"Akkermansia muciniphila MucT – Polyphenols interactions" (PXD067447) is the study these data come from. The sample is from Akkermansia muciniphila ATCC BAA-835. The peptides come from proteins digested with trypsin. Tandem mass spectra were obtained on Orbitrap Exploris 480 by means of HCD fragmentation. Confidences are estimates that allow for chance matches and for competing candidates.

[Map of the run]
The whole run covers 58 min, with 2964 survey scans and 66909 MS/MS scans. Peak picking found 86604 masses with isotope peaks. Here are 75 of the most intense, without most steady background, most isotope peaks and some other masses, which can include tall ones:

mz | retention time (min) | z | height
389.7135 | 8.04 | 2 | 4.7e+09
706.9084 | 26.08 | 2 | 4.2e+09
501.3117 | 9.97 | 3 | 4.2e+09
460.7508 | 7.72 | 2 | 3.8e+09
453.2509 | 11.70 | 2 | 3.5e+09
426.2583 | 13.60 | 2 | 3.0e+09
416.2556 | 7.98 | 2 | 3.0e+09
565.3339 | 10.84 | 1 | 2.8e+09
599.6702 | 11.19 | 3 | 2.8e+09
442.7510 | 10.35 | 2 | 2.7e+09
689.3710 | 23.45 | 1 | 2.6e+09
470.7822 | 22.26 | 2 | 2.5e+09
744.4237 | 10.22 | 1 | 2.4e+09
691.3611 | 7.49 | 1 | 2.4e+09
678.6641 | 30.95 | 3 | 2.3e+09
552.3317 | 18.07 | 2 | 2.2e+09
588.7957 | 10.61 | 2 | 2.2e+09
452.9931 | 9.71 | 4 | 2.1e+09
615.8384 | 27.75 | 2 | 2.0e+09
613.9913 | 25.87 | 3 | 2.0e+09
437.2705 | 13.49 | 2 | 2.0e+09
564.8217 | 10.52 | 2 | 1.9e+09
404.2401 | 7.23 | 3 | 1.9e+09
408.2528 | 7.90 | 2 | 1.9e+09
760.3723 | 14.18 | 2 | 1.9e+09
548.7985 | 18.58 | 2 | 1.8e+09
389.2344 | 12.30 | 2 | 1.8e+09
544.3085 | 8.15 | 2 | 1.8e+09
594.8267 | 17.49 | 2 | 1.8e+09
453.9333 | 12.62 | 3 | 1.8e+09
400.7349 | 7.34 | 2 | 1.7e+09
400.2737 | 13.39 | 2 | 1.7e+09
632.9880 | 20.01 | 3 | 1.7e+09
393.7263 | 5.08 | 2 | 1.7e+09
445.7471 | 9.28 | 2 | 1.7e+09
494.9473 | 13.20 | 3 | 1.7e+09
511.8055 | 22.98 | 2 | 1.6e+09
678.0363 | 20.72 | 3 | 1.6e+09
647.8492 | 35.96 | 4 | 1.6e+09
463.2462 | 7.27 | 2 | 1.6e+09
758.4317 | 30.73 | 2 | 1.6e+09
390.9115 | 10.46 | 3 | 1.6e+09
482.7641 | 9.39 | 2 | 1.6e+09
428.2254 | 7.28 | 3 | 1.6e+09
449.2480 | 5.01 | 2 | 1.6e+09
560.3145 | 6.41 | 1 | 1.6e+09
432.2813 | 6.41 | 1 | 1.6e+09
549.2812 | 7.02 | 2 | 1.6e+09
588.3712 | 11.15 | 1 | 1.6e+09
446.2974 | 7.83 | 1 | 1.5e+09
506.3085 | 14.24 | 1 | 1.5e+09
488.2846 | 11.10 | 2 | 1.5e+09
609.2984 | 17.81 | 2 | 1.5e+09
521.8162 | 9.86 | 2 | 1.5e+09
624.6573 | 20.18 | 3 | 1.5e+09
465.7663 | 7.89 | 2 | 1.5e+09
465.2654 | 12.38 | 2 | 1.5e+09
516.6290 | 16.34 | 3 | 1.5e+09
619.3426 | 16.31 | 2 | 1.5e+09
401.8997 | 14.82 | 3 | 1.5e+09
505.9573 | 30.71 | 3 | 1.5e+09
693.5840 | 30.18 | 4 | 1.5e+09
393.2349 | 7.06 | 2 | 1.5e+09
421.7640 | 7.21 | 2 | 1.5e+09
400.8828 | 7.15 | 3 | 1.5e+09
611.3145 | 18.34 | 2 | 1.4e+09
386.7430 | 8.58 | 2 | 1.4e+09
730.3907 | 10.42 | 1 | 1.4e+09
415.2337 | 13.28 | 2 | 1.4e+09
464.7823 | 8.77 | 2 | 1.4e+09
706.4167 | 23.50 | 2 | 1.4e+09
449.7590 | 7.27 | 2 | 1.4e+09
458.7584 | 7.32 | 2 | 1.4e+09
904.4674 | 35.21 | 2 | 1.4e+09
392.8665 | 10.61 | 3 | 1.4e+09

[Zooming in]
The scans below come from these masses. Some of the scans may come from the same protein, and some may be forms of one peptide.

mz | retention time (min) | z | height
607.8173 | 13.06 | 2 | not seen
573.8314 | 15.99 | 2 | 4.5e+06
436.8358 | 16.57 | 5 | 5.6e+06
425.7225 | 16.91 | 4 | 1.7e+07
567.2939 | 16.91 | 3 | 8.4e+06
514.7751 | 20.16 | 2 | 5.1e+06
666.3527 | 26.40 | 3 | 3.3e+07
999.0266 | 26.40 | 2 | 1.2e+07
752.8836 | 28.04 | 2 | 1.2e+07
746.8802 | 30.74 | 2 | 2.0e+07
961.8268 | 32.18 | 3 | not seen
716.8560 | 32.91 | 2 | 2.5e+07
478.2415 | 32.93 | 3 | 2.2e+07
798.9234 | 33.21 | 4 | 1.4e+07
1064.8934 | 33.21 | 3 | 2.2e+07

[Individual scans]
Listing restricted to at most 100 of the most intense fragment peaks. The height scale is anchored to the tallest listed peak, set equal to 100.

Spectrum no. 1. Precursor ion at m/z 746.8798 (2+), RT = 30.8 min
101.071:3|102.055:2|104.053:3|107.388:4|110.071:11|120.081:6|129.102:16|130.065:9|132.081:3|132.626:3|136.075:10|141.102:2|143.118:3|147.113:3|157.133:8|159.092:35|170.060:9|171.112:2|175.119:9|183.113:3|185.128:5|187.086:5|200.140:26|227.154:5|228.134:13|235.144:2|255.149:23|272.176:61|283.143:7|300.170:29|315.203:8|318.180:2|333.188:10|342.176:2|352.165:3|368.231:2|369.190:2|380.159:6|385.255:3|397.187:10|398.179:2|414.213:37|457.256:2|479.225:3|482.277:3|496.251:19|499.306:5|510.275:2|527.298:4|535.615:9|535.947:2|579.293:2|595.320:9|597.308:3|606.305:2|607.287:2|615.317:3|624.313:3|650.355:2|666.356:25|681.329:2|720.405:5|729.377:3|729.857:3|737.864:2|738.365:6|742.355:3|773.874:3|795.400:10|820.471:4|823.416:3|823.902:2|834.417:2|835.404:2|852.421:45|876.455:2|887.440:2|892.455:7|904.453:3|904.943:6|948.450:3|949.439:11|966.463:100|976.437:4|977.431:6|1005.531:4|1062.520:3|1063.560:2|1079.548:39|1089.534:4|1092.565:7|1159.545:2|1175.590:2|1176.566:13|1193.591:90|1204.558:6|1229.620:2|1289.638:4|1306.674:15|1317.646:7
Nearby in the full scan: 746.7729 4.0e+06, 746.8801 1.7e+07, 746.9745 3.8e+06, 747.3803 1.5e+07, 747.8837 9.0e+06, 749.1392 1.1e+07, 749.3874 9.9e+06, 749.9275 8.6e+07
Interpreted peaks:
y9 966.463
y11 1193.591
a2 272.176
y8 852.421
y10 1079.548
b3 414.213
immonium W 159.092
b2 300.170
int. LN-28 200.140
y6 666.356
y4 496.251
y12 1306.674
y11-17 1176.566
int. LN 228.134
y9-17 949.439
b3-17 397.187
y7 795.400
immonium Y 136.075
y3 333.188
y1 175.119
y5 595.320
precursor-17^2+ 738.365
a4 499.306
b4 527.298
y12-17 1289.638
b5-17 624.313
y10-17 1062.520
y4-17 479.225
y9-18 948.450
int. AV-28 143.118
b6-17 681.329
b4-17 510.275
y11-18 1175.590
immonium E 102.055
int. NIN 342.176
int. AV 171.112
y8-18 834.417
Top hit: WLNINGEAVYGTR
Est. probability: 99%

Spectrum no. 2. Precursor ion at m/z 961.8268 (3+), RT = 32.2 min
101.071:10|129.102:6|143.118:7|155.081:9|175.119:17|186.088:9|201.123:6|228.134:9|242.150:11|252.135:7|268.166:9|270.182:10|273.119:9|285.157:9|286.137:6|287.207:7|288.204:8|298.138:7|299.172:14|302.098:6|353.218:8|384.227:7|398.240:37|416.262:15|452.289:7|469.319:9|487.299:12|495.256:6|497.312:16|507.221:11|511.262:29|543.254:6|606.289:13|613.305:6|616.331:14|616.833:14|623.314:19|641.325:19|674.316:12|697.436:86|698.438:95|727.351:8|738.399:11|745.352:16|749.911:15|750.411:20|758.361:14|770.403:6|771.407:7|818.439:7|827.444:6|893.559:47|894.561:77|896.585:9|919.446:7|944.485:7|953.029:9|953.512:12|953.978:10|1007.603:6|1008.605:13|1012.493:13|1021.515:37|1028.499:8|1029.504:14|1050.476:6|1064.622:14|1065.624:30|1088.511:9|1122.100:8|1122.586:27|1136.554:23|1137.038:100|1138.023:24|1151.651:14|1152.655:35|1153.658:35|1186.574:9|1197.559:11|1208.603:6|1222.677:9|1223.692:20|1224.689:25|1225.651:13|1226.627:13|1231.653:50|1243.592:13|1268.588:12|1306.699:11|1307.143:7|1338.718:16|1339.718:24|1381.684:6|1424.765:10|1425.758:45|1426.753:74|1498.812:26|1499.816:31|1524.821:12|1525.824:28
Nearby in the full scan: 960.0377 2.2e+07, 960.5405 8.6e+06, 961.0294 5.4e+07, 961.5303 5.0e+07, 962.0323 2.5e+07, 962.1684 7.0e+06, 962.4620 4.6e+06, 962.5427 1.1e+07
Interpreted peaks:
y12 1231.653
y10 1021.515
y15 isotope 1499.816
y10^2+ 511.262
y15 1498.812
y15^2+ isotope 750.411
b7-18 623.314
b7 641.325
y1 175.119
y4 416.262
y15^2+ 749.911
y12^2+ isotope 616.833
y12^2+ 616.331
b13 1243.592
y7 738.399
a1 101.071
b3 273.119
b2 186.088
Top hit: QGSPATVPAEFSAAAPGLPLPADANHAAVR
Est. probability: 90%
Probable second peptide in the scan: VGIQVSDASGNPVPLAQLR, charge 2, m/z 961.03; its peaks: b3 270.182, y2 288.204, b4 398.240, y4 487.299, b5 497.312, y6 697.436, b8 770.403, y8 893.559, y9 1007.603, b11 1028.499, y10 1064.622, y11 1151.651

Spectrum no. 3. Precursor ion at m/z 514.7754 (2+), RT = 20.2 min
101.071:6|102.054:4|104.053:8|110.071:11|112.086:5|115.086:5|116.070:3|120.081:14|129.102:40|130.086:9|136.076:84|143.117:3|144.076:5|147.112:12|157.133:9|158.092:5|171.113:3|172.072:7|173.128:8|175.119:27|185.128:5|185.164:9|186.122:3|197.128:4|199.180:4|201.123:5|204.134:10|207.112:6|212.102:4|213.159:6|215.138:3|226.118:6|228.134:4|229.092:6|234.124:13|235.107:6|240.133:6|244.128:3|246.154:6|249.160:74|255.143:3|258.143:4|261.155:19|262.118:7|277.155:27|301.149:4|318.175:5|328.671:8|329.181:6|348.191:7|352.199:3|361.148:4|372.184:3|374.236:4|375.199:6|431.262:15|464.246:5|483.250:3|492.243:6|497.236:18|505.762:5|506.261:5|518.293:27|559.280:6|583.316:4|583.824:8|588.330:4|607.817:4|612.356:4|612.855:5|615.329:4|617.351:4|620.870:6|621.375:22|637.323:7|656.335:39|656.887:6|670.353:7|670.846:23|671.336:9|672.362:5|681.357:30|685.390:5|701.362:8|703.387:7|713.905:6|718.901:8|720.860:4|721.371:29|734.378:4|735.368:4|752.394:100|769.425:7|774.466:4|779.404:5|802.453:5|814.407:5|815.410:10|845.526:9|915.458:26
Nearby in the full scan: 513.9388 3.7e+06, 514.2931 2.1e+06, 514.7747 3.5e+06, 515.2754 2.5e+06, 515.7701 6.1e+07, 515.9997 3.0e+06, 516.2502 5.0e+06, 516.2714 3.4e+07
Interpreted peaks:
y7 752.394
immonium Y 136.076
a2 249.160
y1-18 129.102
y6 681.357
y5 518.293
b2 277.155
y8 915.458
y2 261.155
y4 431.262
y1 147.112
y1-17 130.086
b3 348.191
int. SGL-18 240.133
int. YA-28 207.112
int. YA 235.107
precursor-17^2+ 506.261
y3 374.236
y7-17 735.368
y7-18 734.378
int. SGL 258.143
int. LN 228.134
y2-17 244.128
int. GL 171.113
int. SGLN 372.184
int. GL-28 143.117
Top hit: LYAYSGLNK
Est. probability: 99%

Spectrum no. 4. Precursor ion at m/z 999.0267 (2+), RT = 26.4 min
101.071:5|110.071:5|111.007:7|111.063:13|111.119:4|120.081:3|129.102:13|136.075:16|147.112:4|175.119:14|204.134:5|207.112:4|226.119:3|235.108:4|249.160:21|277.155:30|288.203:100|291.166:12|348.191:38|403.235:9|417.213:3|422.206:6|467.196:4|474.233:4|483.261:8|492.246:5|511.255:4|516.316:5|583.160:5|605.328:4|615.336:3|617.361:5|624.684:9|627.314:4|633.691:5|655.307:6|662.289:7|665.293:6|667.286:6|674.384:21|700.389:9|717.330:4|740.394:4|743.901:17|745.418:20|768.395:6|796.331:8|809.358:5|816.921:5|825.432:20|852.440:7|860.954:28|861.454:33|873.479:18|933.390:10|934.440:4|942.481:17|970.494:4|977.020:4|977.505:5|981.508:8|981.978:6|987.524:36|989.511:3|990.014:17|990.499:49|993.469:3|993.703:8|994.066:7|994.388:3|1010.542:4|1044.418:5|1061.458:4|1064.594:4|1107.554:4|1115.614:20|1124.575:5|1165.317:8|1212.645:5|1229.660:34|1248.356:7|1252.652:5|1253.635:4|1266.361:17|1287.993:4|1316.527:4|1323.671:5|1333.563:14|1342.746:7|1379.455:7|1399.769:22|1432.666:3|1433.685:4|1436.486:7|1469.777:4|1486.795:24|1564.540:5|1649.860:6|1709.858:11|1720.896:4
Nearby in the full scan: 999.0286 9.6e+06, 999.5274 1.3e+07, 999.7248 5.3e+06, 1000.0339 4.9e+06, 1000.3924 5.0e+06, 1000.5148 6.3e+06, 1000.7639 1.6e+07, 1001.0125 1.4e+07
Compared with scan 3, this peptide measures about 968.50 Da heavier. The peaks in common include that scan's b2 and b3. Shifted by that mass: scan 3's y1 to 1115.614 (y10 here), y2 to 1229.660 (y11 here), y3 to 1342.746 (y12 here), y4 to 1399.769 (y13 here), y5 to 1486.795 (y14 here).
Interpreted peaks:
y2 288.203
b3 348.191
y9 987.524
y11 1229.660
y16^2+ isotope 861.454
b2 277.155
y16^2+ 860.954
y14 1486.795
y13 1399.769
y6 674.384
a2 249.160
y10 1115.614
y15^2+ 825.432
y7 745.418
y8 873.479
y14^2+ 743.901
precursor-18^2+ 990.014
y17^2+ 942.481
immonium Y 136.075
y1 175.119
b16 1709.858
y13^2+ 700.389
y3 403.235
a4 483.261
y16-17^2+ 852.440
y12 1342.746
b6 655.307
y15 1649.860
b7 768.395
y15-17^2+ 816.921
b10 1124.575
y4 516.316
y5 617.361
b12 1323.671
immonium Q 101.071
y11-17 1212.645
a7 740.394
y16 1720.896
b9 1010.542
y9-17 970.494
a6 627.314
b10-17 1107.554
int. YA 235.108
b4 511.255
int. YA-28 207.112
y14-17 1469.777
y11^2+ 615.336
Top hit: LYAYSGLNKNQAGTLDLR
Est. probability: 99%

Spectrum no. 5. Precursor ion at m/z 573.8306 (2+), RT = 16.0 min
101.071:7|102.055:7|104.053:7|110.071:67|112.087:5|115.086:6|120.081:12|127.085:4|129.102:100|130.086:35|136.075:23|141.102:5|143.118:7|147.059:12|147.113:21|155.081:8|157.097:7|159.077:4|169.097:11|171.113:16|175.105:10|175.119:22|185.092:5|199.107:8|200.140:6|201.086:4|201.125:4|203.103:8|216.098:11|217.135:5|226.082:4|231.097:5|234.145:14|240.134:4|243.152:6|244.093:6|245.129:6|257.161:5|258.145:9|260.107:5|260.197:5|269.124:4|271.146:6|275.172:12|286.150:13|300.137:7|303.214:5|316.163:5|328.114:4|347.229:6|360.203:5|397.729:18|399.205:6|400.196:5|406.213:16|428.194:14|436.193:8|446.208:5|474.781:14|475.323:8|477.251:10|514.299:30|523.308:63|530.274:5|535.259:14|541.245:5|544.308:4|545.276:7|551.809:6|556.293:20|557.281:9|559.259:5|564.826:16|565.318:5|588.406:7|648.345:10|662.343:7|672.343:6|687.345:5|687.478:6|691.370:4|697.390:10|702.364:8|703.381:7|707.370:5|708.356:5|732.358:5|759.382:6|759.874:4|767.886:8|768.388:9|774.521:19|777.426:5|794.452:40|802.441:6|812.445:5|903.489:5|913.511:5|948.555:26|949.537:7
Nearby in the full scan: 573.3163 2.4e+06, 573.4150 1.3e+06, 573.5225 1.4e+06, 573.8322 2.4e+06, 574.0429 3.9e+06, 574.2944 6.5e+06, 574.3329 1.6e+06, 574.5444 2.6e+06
Interpreted peaks:
y1-18 129.102
y9^2+ 523.308
y1-17 130.086
y9-18^2+ 514.299
y8 948.555
y1 147.113
a2 171.113
precursor-18^2+ 564.826
y8^2+ 474.781
y2 234.145
b2 199.107
y4 475.323
y5 588.406
b6 672.343
y3 347.229
y6 687.478
precursor-17^2+ 565.318
b5 559.259
b8 913.511
b5-18 541.245
Top hit: TPC(+71.04)SVIKLSK
Est. probability: 75%
Next best: something else (prob. 25%)

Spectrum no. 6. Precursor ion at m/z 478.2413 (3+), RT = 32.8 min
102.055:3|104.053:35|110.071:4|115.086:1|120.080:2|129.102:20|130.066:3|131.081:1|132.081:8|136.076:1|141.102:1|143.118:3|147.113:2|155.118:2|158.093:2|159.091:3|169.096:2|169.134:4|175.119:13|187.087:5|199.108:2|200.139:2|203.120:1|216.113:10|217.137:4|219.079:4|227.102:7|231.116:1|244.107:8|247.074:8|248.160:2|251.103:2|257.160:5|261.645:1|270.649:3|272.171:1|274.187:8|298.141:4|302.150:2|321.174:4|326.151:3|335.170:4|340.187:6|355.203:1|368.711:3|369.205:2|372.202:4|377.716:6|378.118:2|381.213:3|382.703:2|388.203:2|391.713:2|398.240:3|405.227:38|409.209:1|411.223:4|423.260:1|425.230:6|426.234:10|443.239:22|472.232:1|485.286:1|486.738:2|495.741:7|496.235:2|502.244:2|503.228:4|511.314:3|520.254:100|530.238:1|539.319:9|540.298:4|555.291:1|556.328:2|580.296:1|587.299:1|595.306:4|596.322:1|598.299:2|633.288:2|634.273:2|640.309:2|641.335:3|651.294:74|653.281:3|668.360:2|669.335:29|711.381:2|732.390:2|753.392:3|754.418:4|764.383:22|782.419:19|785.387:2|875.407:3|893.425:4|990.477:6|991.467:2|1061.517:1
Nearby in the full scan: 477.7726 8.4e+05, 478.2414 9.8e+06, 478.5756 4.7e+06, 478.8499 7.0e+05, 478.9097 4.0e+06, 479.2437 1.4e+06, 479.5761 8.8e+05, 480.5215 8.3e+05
Interpreted peaks:
y4 520.254
y5 651.294
y3 405.227
immonium M 104.053
b6 669.335
b4 443.239
y6 764.383
b7 782.419
y1 175.119
a2 216.113
int. KAPE 426.234
b2 244.107
int. MD 247.074
y2 274.187
int. PE 227.102
y8^2+ 495.741
y8 990.477
b4-18 425.230
int. PEL 340.187
y2-17 257.160
b3 372.202
b6^2+ 335.170
int. APEL 411.223
y10^2+ 595.306
int. APE 298.141
b5 540.298
y4-17 503.228
y7 893.425
int. MD-28 219.079
y5^2+ 326.151
y7-18 875.407
b5^2+ 270.649
immonium W 159.091
immonium E 102.055
y5-17 634.273
y8-18^2+ 486.738
y3-17 388.203
int. MDM 378.118
int. AP 169.096
int. PE-28 199.108
y4-18 502.244
b7^2+ 391.713
y5-18 633.288
y1-17 158.093
int. KA 200.139
b7-18^2+ 382.703
int. MV 231.116
b5-18^2+ 261.645
y9 1061.517
y3^2+ 203.120
precursor-18^3+ 472.232
int. AP-28 141.102
Top hit: GWKAPELMDMVR
Est. probability: 99%

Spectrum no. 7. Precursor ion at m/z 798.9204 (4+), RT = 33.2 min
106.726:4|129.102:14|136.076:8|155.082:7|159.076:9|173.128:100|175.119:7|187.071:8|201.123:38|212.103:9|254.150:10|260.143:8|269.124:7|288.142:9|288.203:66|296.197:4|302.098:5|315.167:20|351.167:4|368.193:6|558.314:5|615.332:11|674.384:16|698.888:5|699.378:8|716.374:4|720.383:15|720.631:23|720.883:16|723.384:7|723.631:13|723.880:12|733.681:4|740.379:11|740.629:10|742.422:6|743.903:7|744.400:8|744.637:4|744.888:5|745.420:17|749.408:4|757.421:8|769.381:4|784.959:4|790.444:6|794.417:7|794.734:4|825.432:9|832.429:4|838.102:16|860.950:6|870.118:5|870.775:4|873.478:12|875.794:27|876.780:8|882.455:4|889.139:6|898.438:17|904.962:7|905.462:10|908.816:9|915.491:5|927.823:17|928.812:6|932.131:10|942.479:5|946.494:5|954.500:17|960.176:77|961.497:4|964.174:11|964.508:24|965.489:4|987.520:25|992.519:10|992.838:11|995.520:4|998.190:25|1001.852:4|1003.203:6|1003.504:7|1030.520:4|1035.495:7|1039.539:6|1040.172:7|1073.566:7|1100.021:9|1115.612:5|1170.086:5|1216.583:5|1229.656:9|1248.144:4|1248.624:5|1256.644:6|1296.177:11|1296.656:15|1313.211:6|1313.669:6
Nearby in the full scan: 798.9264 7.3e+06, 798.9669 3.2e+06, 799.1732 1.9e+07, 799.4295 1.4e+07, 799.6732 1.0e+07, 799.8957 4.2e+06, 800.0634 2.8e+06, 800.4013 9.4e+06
Relative to scan 4, the neutral mass is about 1195.61 Da heavier. Recurring here: scan 4's y9, y10, y11, y11^2+, y14^2+, y15^2+, y16^2+ and y17^2+.
Interpreted peaks:
a2 173.128
y26^3+ 960.176
y2 288.203
b2 201.123
y23^3+ 875.794
y27^3+ 998.190
y9 987.520
y26^4+ isotope 720.631
b3 315.167
y7 745.420
y25^3+ 927.823
y6 674.384
y26^4+ 2nd isotope 720.883
y22^3+ 838.102
y26^4+ 720.383
y8 873.478
y11^2+ 615.332
int. PGV 254.150
int. NP 212.103
y15^2+ 825.432
y24^3+ 908.816
y11 1229.656
int. GT 159.076
immonium Y 136.076
y14^2+ isotope 744.400
y1 175.119
y14^2+ 743.903
int. PG 155.082
int. NPG 269.124
y21^3+ 794.417
y16^2+ 860.950
int. NPGV 368.193
b19^2+ 1039.539
y22^2+ 1256.644
y10^2+ 558.314
y17^2+ 942.479
y10 1115.612
b19-18^2+ 1030.520
y22-17^2+ 1248.144
Top hit: SINPGVIMNNRLYAYSGLNKNQAGTLDLR
Est. probability: 99%

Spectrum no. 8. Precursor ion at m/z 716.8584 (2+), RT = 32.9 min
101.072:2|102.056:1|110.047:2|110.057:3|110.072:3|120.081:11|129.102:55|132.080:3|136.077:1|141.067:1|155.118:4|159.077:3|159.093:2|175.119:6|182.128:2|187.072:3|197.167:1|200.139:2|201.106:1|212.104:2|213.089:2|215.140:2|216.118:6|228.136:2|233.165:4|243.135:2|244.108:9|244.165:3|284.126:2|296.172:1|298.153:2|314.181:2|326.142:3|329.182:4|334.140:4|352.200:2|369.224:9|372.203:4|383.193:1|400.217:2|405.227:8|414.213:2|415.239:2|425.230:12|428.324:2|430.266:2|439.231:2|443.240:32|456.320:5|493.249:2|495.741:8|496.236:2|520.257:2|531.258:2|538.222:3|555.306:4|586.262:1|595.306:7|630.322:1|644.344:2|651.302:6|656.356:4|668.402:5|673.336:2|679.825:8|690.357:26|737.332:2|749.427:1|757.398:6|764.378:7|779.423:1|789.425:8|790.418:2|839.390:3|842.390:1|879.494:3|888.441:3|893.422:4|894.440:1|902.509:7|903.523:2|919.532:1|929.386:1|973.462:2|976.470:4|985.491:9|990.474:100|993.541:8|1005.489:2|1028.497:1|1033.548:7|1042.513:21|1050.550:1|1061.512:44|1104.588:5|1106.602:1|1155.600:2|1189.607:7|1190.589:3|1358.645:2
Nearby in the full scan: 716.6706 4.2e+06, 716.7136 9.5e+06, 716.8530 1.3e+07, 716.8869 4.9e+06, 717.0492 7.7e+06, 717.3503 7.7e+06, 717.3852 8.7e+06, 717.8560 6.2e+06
Same neutral mass as scan 6, in a different charge state and at about the same time. Recurring here: scan 6's y4, y5, y6, y7, y8, y8^2+, y9 and y10^2+.
Interpreted peaks:
y8 990.474
y9 1061.512
b4 443.240
b4-18 425.230
b2 244.108
y8^2+ 495.741
y3 405.227
y10^2+ 595.306
y10 1189.607
y6 764.378
y5 651.302
y1 175.119
b3 372.203
y7 893.422
int. KA 200.139
y4 520.257
y9^2+ 531.258
int. EL 243.135
int. EL-28 215.140
immonium W 159.093
immonium E 102.056
Top hit: GWKAPELMDMVR
Est. probability: 99%
Probable second peptide in the scan: KITIPDPNNIGPMTTWPPR, charge 3, m/z 716.71; its peaks: y3 369.224, b4 456.320, y4 555.306, y5 656.356, b6 668.402, y6 757.398, b8 879.494, y7 888.441, y8 985.491, b9 993.541, y9 1042.513, y10 1155.600

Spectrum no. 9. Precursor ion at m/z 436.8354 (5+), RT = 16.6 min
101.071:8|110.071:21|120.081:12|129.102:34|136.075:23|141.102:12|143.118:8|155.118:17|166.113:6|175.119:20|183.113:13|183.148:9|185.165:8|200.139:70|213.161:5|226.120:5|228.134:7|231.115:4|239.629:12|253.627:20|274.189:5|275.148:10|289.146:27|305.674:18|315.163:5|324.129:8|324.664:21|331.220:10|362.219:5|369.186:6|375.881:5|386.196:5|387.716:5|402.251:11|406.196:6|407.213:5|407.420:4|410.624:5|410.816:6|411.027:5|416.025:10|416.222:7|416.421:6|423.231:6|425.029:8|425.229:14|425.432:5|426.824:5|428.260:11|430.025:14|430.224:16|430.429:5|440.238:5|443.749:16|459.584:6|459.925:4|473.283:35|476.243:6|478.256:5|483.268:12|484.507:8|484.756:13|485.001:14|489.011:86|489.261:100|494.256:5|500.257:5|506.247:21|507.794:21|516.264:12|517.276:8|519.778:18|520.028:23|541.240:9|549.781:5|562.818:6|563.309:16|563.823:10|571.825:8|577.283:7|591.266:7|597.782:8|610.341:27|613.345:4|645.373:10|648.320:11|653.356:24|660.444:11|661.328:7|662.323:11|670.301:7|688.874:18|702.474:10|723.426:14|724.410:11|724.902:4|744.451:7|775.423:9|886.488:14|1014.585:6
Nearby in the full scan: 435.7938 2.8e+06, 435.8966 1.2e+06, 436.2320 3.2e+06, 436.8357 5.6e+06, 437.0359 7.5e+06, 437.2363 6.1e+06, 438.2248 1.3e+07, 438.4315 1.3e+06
Interpreted peaks:
a2 200.139
y4 473.283
y5 610.341
y10^2+ 653.356
immonium Y 136.075
immonium H 110.071
y8^2+ 507.794
int. PRDH 506.247
y1 175.119
y11^2+ 688.874
y5^2+ 305.674
y7^2+ 443.749
y9-17^2+ 563.309
y6 723.426
y7 886.488
y12^3+ 483.268
int. PRDHAA 648.320
y3 402.251
immonium Q 101.071
y9^2+ 571.825
int. DHA 324.129
b2 228.134
int. PRDHA 577.283
int. PRD 369.186
y8 1014.585
y11^3+ 459.584
y6^2+ 362.219
y2 274.189
Top hit: NIPRDHAAYQKYLHAQVR
Est. probability: 99%

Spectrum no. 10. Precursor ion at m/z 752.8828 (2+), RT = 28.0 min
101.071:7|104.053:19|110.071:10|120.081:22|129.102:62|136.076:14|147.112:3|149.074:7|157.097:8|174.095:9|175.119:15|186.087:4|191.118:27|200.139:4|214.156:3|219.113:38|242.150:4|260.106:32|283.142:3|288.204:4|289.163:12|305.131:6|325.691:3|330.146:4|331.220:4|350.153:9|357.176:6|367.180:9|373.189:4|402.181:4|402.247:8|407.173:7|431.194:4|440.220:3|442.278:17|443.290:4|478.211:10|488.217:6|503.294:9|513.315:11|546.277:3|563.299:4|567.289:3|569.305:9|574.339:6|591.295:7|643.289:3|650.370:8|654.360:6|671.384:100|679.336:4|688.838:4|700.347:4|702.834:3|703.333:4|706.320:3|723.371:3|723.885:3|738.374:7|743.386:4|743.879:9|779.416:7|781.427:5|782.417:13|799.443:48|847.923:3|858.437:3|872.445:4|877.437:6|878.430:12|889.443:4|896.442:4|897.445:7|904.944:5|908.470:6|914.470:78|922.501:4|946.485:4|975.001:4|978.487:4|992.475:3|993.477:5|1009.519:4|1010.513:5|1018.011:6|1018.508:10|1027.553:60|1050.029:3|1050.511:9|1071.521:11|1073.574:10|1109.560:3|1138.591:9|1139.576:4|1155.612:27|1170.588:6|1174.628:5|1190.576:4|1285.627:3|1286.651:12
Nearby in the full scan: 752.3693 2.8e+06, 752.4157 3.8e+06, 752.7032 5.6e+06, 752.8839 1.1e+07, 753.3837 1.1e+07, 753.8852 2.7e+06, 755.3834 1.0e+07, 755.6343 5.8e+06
Interpreted peaks:
y6 671.384
y8 914.470
y9 1027.553
y7 799.443
b2 219.113
int. MQ 260.106
a2 191.118
y10 1155.612
immonium F 120.081
immonium M 104.053
y1 175.119
y7-17 782.417
y2 289.163
y11 1286.651
b4 478.211
y10-18^2+ 569.305
y4 503.294
precursor-18^2+ 743.879
b3 350.153
y10-17 1138.591
y3 402.247
immonium Q 101.071
int. FMQ 407.173
b5 591.295
y8-17 897.445
y6-17 654.360
int. MQLD 488.217
int. QLD 357.176
y7-18 781.427
int. MQL 373.189
a5 563.299
int. QL 242.150
b6 706.320
int. QL-28 214.156
Top hit: AFMQLDQPATINR
Est. probability: 99%

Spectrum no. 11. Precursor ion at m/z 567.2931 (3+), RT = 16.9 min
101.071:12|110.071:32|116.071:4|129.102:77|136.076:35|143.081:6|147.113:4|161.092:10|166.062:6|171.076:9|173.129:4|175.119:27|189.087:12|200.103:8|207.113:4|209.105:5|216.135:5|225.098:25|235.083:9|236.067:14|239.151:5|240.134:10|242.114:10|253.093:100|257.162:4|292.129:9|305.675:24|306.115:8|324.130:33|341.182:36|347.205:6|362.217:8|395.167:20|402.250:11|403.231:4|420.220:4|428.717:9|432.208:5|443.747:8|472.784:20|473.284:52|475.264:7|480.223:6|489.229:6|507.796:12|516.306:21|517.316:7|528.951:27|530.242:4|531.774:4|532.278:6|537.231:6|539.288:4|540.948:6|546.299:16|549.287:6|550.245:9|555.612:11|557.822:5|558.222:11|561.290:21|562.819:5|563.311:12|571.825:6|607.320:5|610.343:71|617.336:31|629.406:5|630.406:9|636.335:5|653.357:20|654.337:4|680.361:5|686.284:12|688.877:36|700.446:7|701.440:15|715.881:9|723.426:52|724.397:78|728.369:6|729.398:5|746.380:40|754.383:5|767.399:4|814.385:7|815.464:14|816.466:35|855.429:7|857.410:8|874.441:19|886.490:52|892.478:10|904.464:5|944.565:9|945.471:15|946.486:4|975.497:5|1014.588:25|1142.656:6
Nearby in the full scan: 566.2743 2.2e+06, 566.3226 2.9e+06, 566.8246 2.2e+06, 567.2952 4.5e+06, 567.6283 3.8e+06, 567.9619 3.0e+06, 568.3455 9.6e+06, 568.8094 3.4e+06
Relative to scan 9, the neutral mass is about 480.28 Da lighter. Shared peaks include scan 9's y6^2+, y7, y7^2+, y8, y8^2+, y9^2+, y10^2+ and y11^2+.
Interpreted peaks:
b2 253.093
y12^2+ 724.397
y5 610.343
y7 886.490
y4 473.284
y6 723.426
y11^2+ 688.877
immonium Y 136.076
b3 324.130
immonium H 110.071
y1 175.119
y13^3+ 528.951
a2 225.098
y8 1014.588
y5^2+ 305.675
precursor-18^3+ 561.290
y10^2+ 653.357
b4 395.167
immonium Q 101.071
y9-17^2+ 563.311
b6 686.284
y8^2+ 507.796
y3 402.250
y12-17^2+ 715.881
b2-18 235.083
int. YQ 292.129
int. AQ 200.103
y6^2+ 362.217
y7^2+ 443.747
b7 814.385
b8^2+ 489.229
b8-18^2+ 480.223
int. AA 143.081
y9^2+ 571.825
int. HA 209.105
b13-18^2+ 754.383
y11-17^2+ 680.361
y2-17 257.162
Top hit: DHAAYQKYLHAQVR
Est. probability: 99%

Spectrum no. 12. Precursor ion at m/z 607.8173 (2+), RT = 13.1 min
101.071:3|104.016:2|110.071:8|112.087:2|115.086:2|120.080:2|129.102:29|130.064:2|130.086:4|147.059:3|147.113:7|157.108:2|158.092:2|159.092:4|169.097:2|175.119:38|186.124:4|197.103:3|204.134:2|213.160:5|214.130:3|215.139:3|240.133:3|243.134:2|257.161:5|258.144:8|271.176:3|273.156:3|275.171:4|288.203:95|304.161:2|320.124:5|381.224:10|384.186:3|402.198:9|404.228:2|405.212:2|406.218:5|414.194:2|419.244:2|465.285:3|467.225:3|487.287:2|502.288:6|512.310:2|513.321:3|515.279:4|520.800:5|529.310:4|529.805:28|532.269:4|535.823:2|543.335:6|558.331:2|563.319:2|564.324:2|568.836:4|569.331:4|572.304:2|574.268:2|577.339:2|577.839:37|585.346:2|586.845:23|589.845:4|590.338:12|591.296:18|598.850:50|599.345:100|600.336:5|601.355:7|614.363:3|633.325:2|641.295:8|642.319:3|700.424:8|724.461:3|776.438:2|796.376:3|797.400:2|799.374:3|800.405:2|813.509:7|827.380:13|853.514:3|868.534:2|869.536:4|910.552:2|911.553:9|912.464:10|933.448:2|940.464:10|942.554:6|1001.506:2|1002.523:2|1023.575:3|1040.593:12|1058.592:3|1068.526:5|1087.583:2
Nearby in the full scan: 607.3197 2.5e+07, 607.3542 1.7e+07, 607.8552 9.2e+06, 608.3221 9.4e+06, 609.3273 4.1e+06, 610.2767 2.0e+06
Interpreted peaks:
y1-18 129.102
b8 827.380
b9 940.464
a9 912.464
y2-17 258.144
b7 641.295
y1 147.113
b10 1068.526
y2-18 257.161
immonium W 159.092
y1-17 130.086
y2 275.171
b2-17 197.103
immonium Q 101.071
b2 214.130
immonium R-17 112.087
b8^2+ 414.194
y9 1001.506
Top hit: GRPGGSEWIQK
Est. probability: 90%

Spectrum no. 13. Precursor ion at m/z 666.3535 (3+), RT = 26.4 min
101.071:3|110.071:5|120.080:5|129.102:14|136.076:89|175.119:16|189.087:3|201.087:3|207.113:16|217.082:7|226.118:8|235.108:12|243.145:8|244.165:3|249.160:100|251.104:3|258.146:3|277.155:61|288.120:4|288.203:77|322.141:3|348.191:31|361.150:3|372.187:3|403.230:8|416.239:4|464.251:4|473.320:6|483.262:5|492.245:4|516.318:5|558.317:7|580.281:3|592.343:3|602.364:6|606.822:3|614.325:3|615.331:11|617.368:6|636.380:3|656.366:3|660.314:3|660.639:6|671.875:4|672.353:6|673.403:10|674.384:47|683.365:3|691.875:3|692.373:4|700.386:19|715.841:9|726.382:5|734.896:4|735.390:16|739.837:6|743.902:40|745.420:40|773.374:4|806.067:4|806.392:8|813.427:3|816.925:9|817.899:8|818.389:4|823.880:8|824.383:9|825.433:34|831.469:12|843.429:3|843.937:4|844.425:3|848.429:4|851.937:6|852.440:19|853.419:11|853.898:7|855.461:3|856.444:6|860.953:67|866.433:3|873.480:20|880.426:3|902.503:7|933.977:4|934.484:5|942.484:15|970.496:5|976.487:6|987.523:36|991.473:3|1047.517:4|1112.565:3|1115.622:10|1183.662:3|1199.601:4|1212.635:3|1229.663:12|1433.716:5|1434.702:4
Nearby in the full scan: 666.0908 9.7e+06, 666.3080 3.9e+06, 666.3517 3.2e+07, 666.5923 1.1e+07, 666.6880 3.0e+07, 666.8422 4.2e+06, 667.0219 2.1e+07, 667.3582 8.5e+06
The same neutral mass as scan 4, at another charge and at about the same time. Shared peaks include that scan's y10, y11, y11^2+, y13^2+, y14^2+, y15^2+, y16^2+ and y17^2+.
Interpreted peaks:
a2 249.160
immonium Y 136.076
y2 288.203
y16^2+ 860.953
b2 277.155
y6 674.384
y14^2+ 743.902
y7 745.420
y9 987.523
y15^2+ 825.433
b3 348.191
y8 873.480
y13^2+ 700.386
y16-17^2+ 852.440
int. YA-28 207.113
y14-17^2+ 735.390
y1 175.119
y17^2+ 942.484
int. YA 235.108
y11 1229.663
y11^2+ 615.331
y10 1115.622
y15-17^2+ 816.925
int. NK 243.145
y3 403.230
y10^2+ 558.317
y8-17 856.444
y9-17 970.496
y17-17^2+ isotope 934.484
y4 516.318
y13-17^2+ isotope 692.373
y17-17^2+ 933.977
y12^2+ 671.875
y14-18^2+ 734.896
b5-18 580.281
int. SGL 258.146
int. YS 251.104
int. SGLN 372.187
y13-17^2+ 691.875
immonium Q 101.071
y11-17 1212.635
int. AYS 322.141
y11-17^2+ 606.822
y8-18 855.461
Top hit: LYAYSGLNKNQAGTLDLR
Est. probability: 99%

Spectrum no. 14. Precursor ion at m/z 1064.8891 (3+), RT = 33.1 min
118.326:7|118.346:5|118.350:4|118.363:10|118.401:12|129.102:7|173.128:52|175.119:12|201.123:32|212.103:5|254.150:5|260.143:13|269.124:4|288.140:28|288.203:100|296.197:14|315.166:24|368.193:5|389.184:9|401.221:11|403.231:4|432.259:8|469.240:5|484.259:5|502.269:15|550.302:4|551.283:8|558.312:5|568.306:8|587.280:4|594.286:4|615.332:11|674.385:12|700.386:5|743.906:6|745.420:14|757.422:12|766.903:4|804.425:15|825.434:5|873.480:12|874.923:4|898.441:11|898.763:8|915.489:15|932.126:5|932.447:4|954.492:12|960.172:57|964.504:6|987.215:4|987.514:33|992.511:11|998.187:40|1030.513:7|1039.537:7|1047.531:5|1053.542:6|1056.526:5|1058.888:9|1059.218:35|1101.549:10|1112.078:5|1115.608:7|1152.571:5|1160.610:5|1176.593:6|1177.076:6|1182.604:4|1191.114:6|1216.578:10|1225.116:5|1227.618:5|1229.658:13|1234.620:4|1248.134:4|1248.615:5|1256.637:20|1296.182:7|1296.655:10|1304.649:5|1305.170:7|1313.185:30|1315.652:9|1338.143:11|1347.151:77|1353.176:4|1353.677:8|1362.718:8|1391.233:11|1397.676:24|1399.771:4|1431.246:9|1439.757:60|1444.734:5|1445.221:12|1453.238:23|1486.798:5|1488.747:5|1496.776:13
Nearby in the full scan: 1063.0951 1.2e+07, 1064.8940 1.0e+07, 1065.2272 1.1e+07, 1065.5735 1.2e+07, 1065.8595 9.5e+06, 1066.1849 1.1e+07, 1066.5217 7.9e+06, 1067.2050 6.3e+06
The same neutral mass as scan 7, at another charge and at about the same time. Recurring here: scan 7's y10^2+, y11, y11^2+, y14^2+, y15^2+, y22^2+, y26^3+ and y27^3+.
Interpreted peaks:
y2 288.203
y26^2+ 1439.757
y26^3+ 960.172
a2 173.128
y27^3+ 998.187
precursor-17^3+ 1059.218
y9 987.514
b2 201.123
y23^2+ 1313.185
b3 315.166
b27^2+ 1453.238
y22^2+ 1256.637
y7 745.420
y11 1229.658
y27^2+ 1496.776
y8 873.480
y6 674.385
y1 175.119
int. GVIM 401.221
y25^2+ 1391.233
y11^2+ 615.332
y26-17^2+ 1431.246
precursor-18^3+ 1058.888
b6 568.306
b6-17 551.283
y24^2+ 1362.718
b19^2+ 1039.537
b19-18^2+ 1030.513
y10 1115.608
y21^2+ 1191.114
y14^2+ 743.906
b27-17^2+ 1444.734
b5 469.240
y15^2+ 825.434
b21^2+ 1160.610
int. NPGV 368.193
y10^2+ 558.312
y13^2+ 700.386
int. NP 212.103
y14 1486.798
int. PGV 254.150
int. NPG 269.124
y22-17^2+ 1248.134
b6-18 550.302
y13 1399.771
y21-17^2+ 1182.604
y3 403.231
Top hit: SINPGVIMNNRLYAYSGLNKNQAGTLDLR
Est. probability: 99%

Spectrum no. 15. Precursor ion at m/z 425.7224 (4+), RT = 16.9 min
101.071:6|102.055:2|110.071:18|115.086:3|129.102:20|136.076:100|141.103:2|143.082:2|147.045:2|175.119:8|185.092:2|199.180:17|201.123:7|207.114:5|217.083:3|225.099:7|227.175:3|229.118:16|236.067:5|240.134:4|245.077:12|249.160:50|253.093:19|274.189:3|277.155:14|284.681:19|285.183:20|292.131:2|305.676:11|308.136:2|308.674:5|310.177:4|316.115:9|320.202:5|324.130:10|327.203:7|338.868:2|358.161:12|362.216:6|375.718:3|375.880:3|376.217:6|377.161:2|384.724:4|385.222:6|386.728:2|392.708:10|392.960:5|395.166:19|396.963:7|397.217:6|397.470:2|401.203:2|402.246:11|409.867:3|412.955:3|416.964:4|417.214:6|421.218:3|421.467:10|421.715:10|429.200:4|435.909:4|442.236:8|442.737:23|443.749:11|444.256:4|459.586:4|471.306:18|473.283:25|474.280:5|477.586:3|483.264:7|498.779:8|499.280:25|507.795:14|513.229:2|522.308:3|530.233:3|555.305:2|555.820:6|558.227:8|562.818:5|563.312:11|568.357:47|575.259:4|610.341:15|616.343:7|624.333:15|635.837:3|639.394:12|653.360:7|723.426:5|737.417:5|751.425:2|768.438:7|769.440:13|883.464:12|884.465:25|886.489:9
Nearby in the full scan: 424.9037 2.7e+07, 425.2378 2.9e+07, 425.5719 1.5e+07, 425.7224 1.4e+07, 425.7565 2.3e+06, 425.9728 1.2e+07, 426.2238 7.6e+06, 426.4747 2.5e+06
Same neutral mass as scan 11, at another charge and at about the same time. Recurring here: that scan's y5, y5^2+, y6, y6^2+, y7, y7^2+, y8^2+ and y10^2+.
Interpreted peaks:
immonium Y 136.076
y4 473.283
y8-17^2+ 499.280
b2 253.093
b4 395.166
immonium H 110.071
y5 610.341
y8^2+ 507.795
y9-17^2+ 563.312
y3 402.246
y7^2+ 443.749
y5^2+ 305.676
precursor-17^4+ isotope 421.715
precursor-17^4+ 421.467
b3 324.130
y7 886.489
y1 175.119
b5 558.227
y10^2+ 653.360
a2 225.099
y13^4+ 396.963
y12^3+ 483.264
y3-17 385.222
immonium Q 101.071
y6^2+ 362.216
y13^4+ isotope 397.217
y6 723.426
y10^3+ 435.909
y11^3+ 459.586
y2 274.189
b10^3+ 409.867
precursor-18^4+ 421.218
a5 530.233
y13^4+ 2nd isotope 397.470
y8^3+ 338.868
b4-18 377.161
Top hit: DHAAYQKYLHAQVR
Est. probability: 99%
Probable second peptide in the scan: YLIDEAPPAKR, charge 3, m/z 424.90; its peaks: b2 277.155, y4 471.306, y5 568.357, y6 639.394, y7 768.438, y8 883.464

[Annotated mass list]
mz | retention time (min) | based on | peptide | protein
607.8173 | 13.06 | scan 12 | GRPGGSEWIQK | alpha-L-fucosidase (B2UL68)
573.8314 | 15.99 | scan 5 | TPC(+71.04)SVIKLSK (uncertain) | alpha-L-fucosidase (B2UL68), if the peptide is right
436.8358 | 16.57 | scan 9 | NIPRDHAAYQKYLHAQVR | alpha-L-fucosidase (B2UL68)
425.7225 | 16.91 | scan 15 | DHAAYQKYLHAQVR | alpha-L-fucosidase (B2UL68)
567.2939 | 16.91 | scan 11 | DHAAYQKYLHAQVR | alpha-L-fucosidase (B2UL68)
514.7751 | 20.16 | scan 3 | LYAYSGLNK | alpha-L-fucosidase (B2UL68)
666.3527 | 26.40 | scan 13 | LYAYSGLNKNQAGTLDLR | alpha-L-fucosidase (B2UL68)
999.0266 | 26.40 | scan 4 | LYAYSGLNKNQAGTLDLR | alpha-L-fucosidase (B2UL68)
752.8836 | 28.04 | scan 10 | AFMQLDQPATINR | alpha-L-fucosidase (B2UL68)
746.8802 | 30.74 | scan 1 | WLNINGEAVYGTR | alpha-L-fucosidase (B2UL68)
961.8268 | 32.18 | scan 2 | QGSPATVPAEFSAAAPGLPLPADANHAAVR | alpha-L-fucosidase (B2UL68)
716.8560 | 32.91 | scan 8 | GWKAPELMDMVR | alpha-L-fucosidase (B2UL68)
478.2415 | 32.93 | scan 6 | GWKAPELMDMVR | alpha-L-fucosidase (B2UL68)
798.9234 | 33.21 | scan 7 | SINPGVIMNNRLYAYSGLNKNQAGTLDLR | alpha-L-fucosidase (B2UL68)
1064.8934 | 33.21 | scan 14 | SINPGVIMNNRLYAYSGLNKNQAGTLDLR | alpha-L-fucosidase (B2UL68)

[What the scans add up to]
- Scans 1, 2, 3, 4, 6, 7, 8, 9, 10, 11, 12, 13, 14 and 15: 10 peptides of alpha-L-fucosidase (Amuc_0010, B2UL68). These scans cover residues 52-81, 117-127, 247-264, 290-330 and 416-441 of its 538 residues. Scan 5 may belong here too.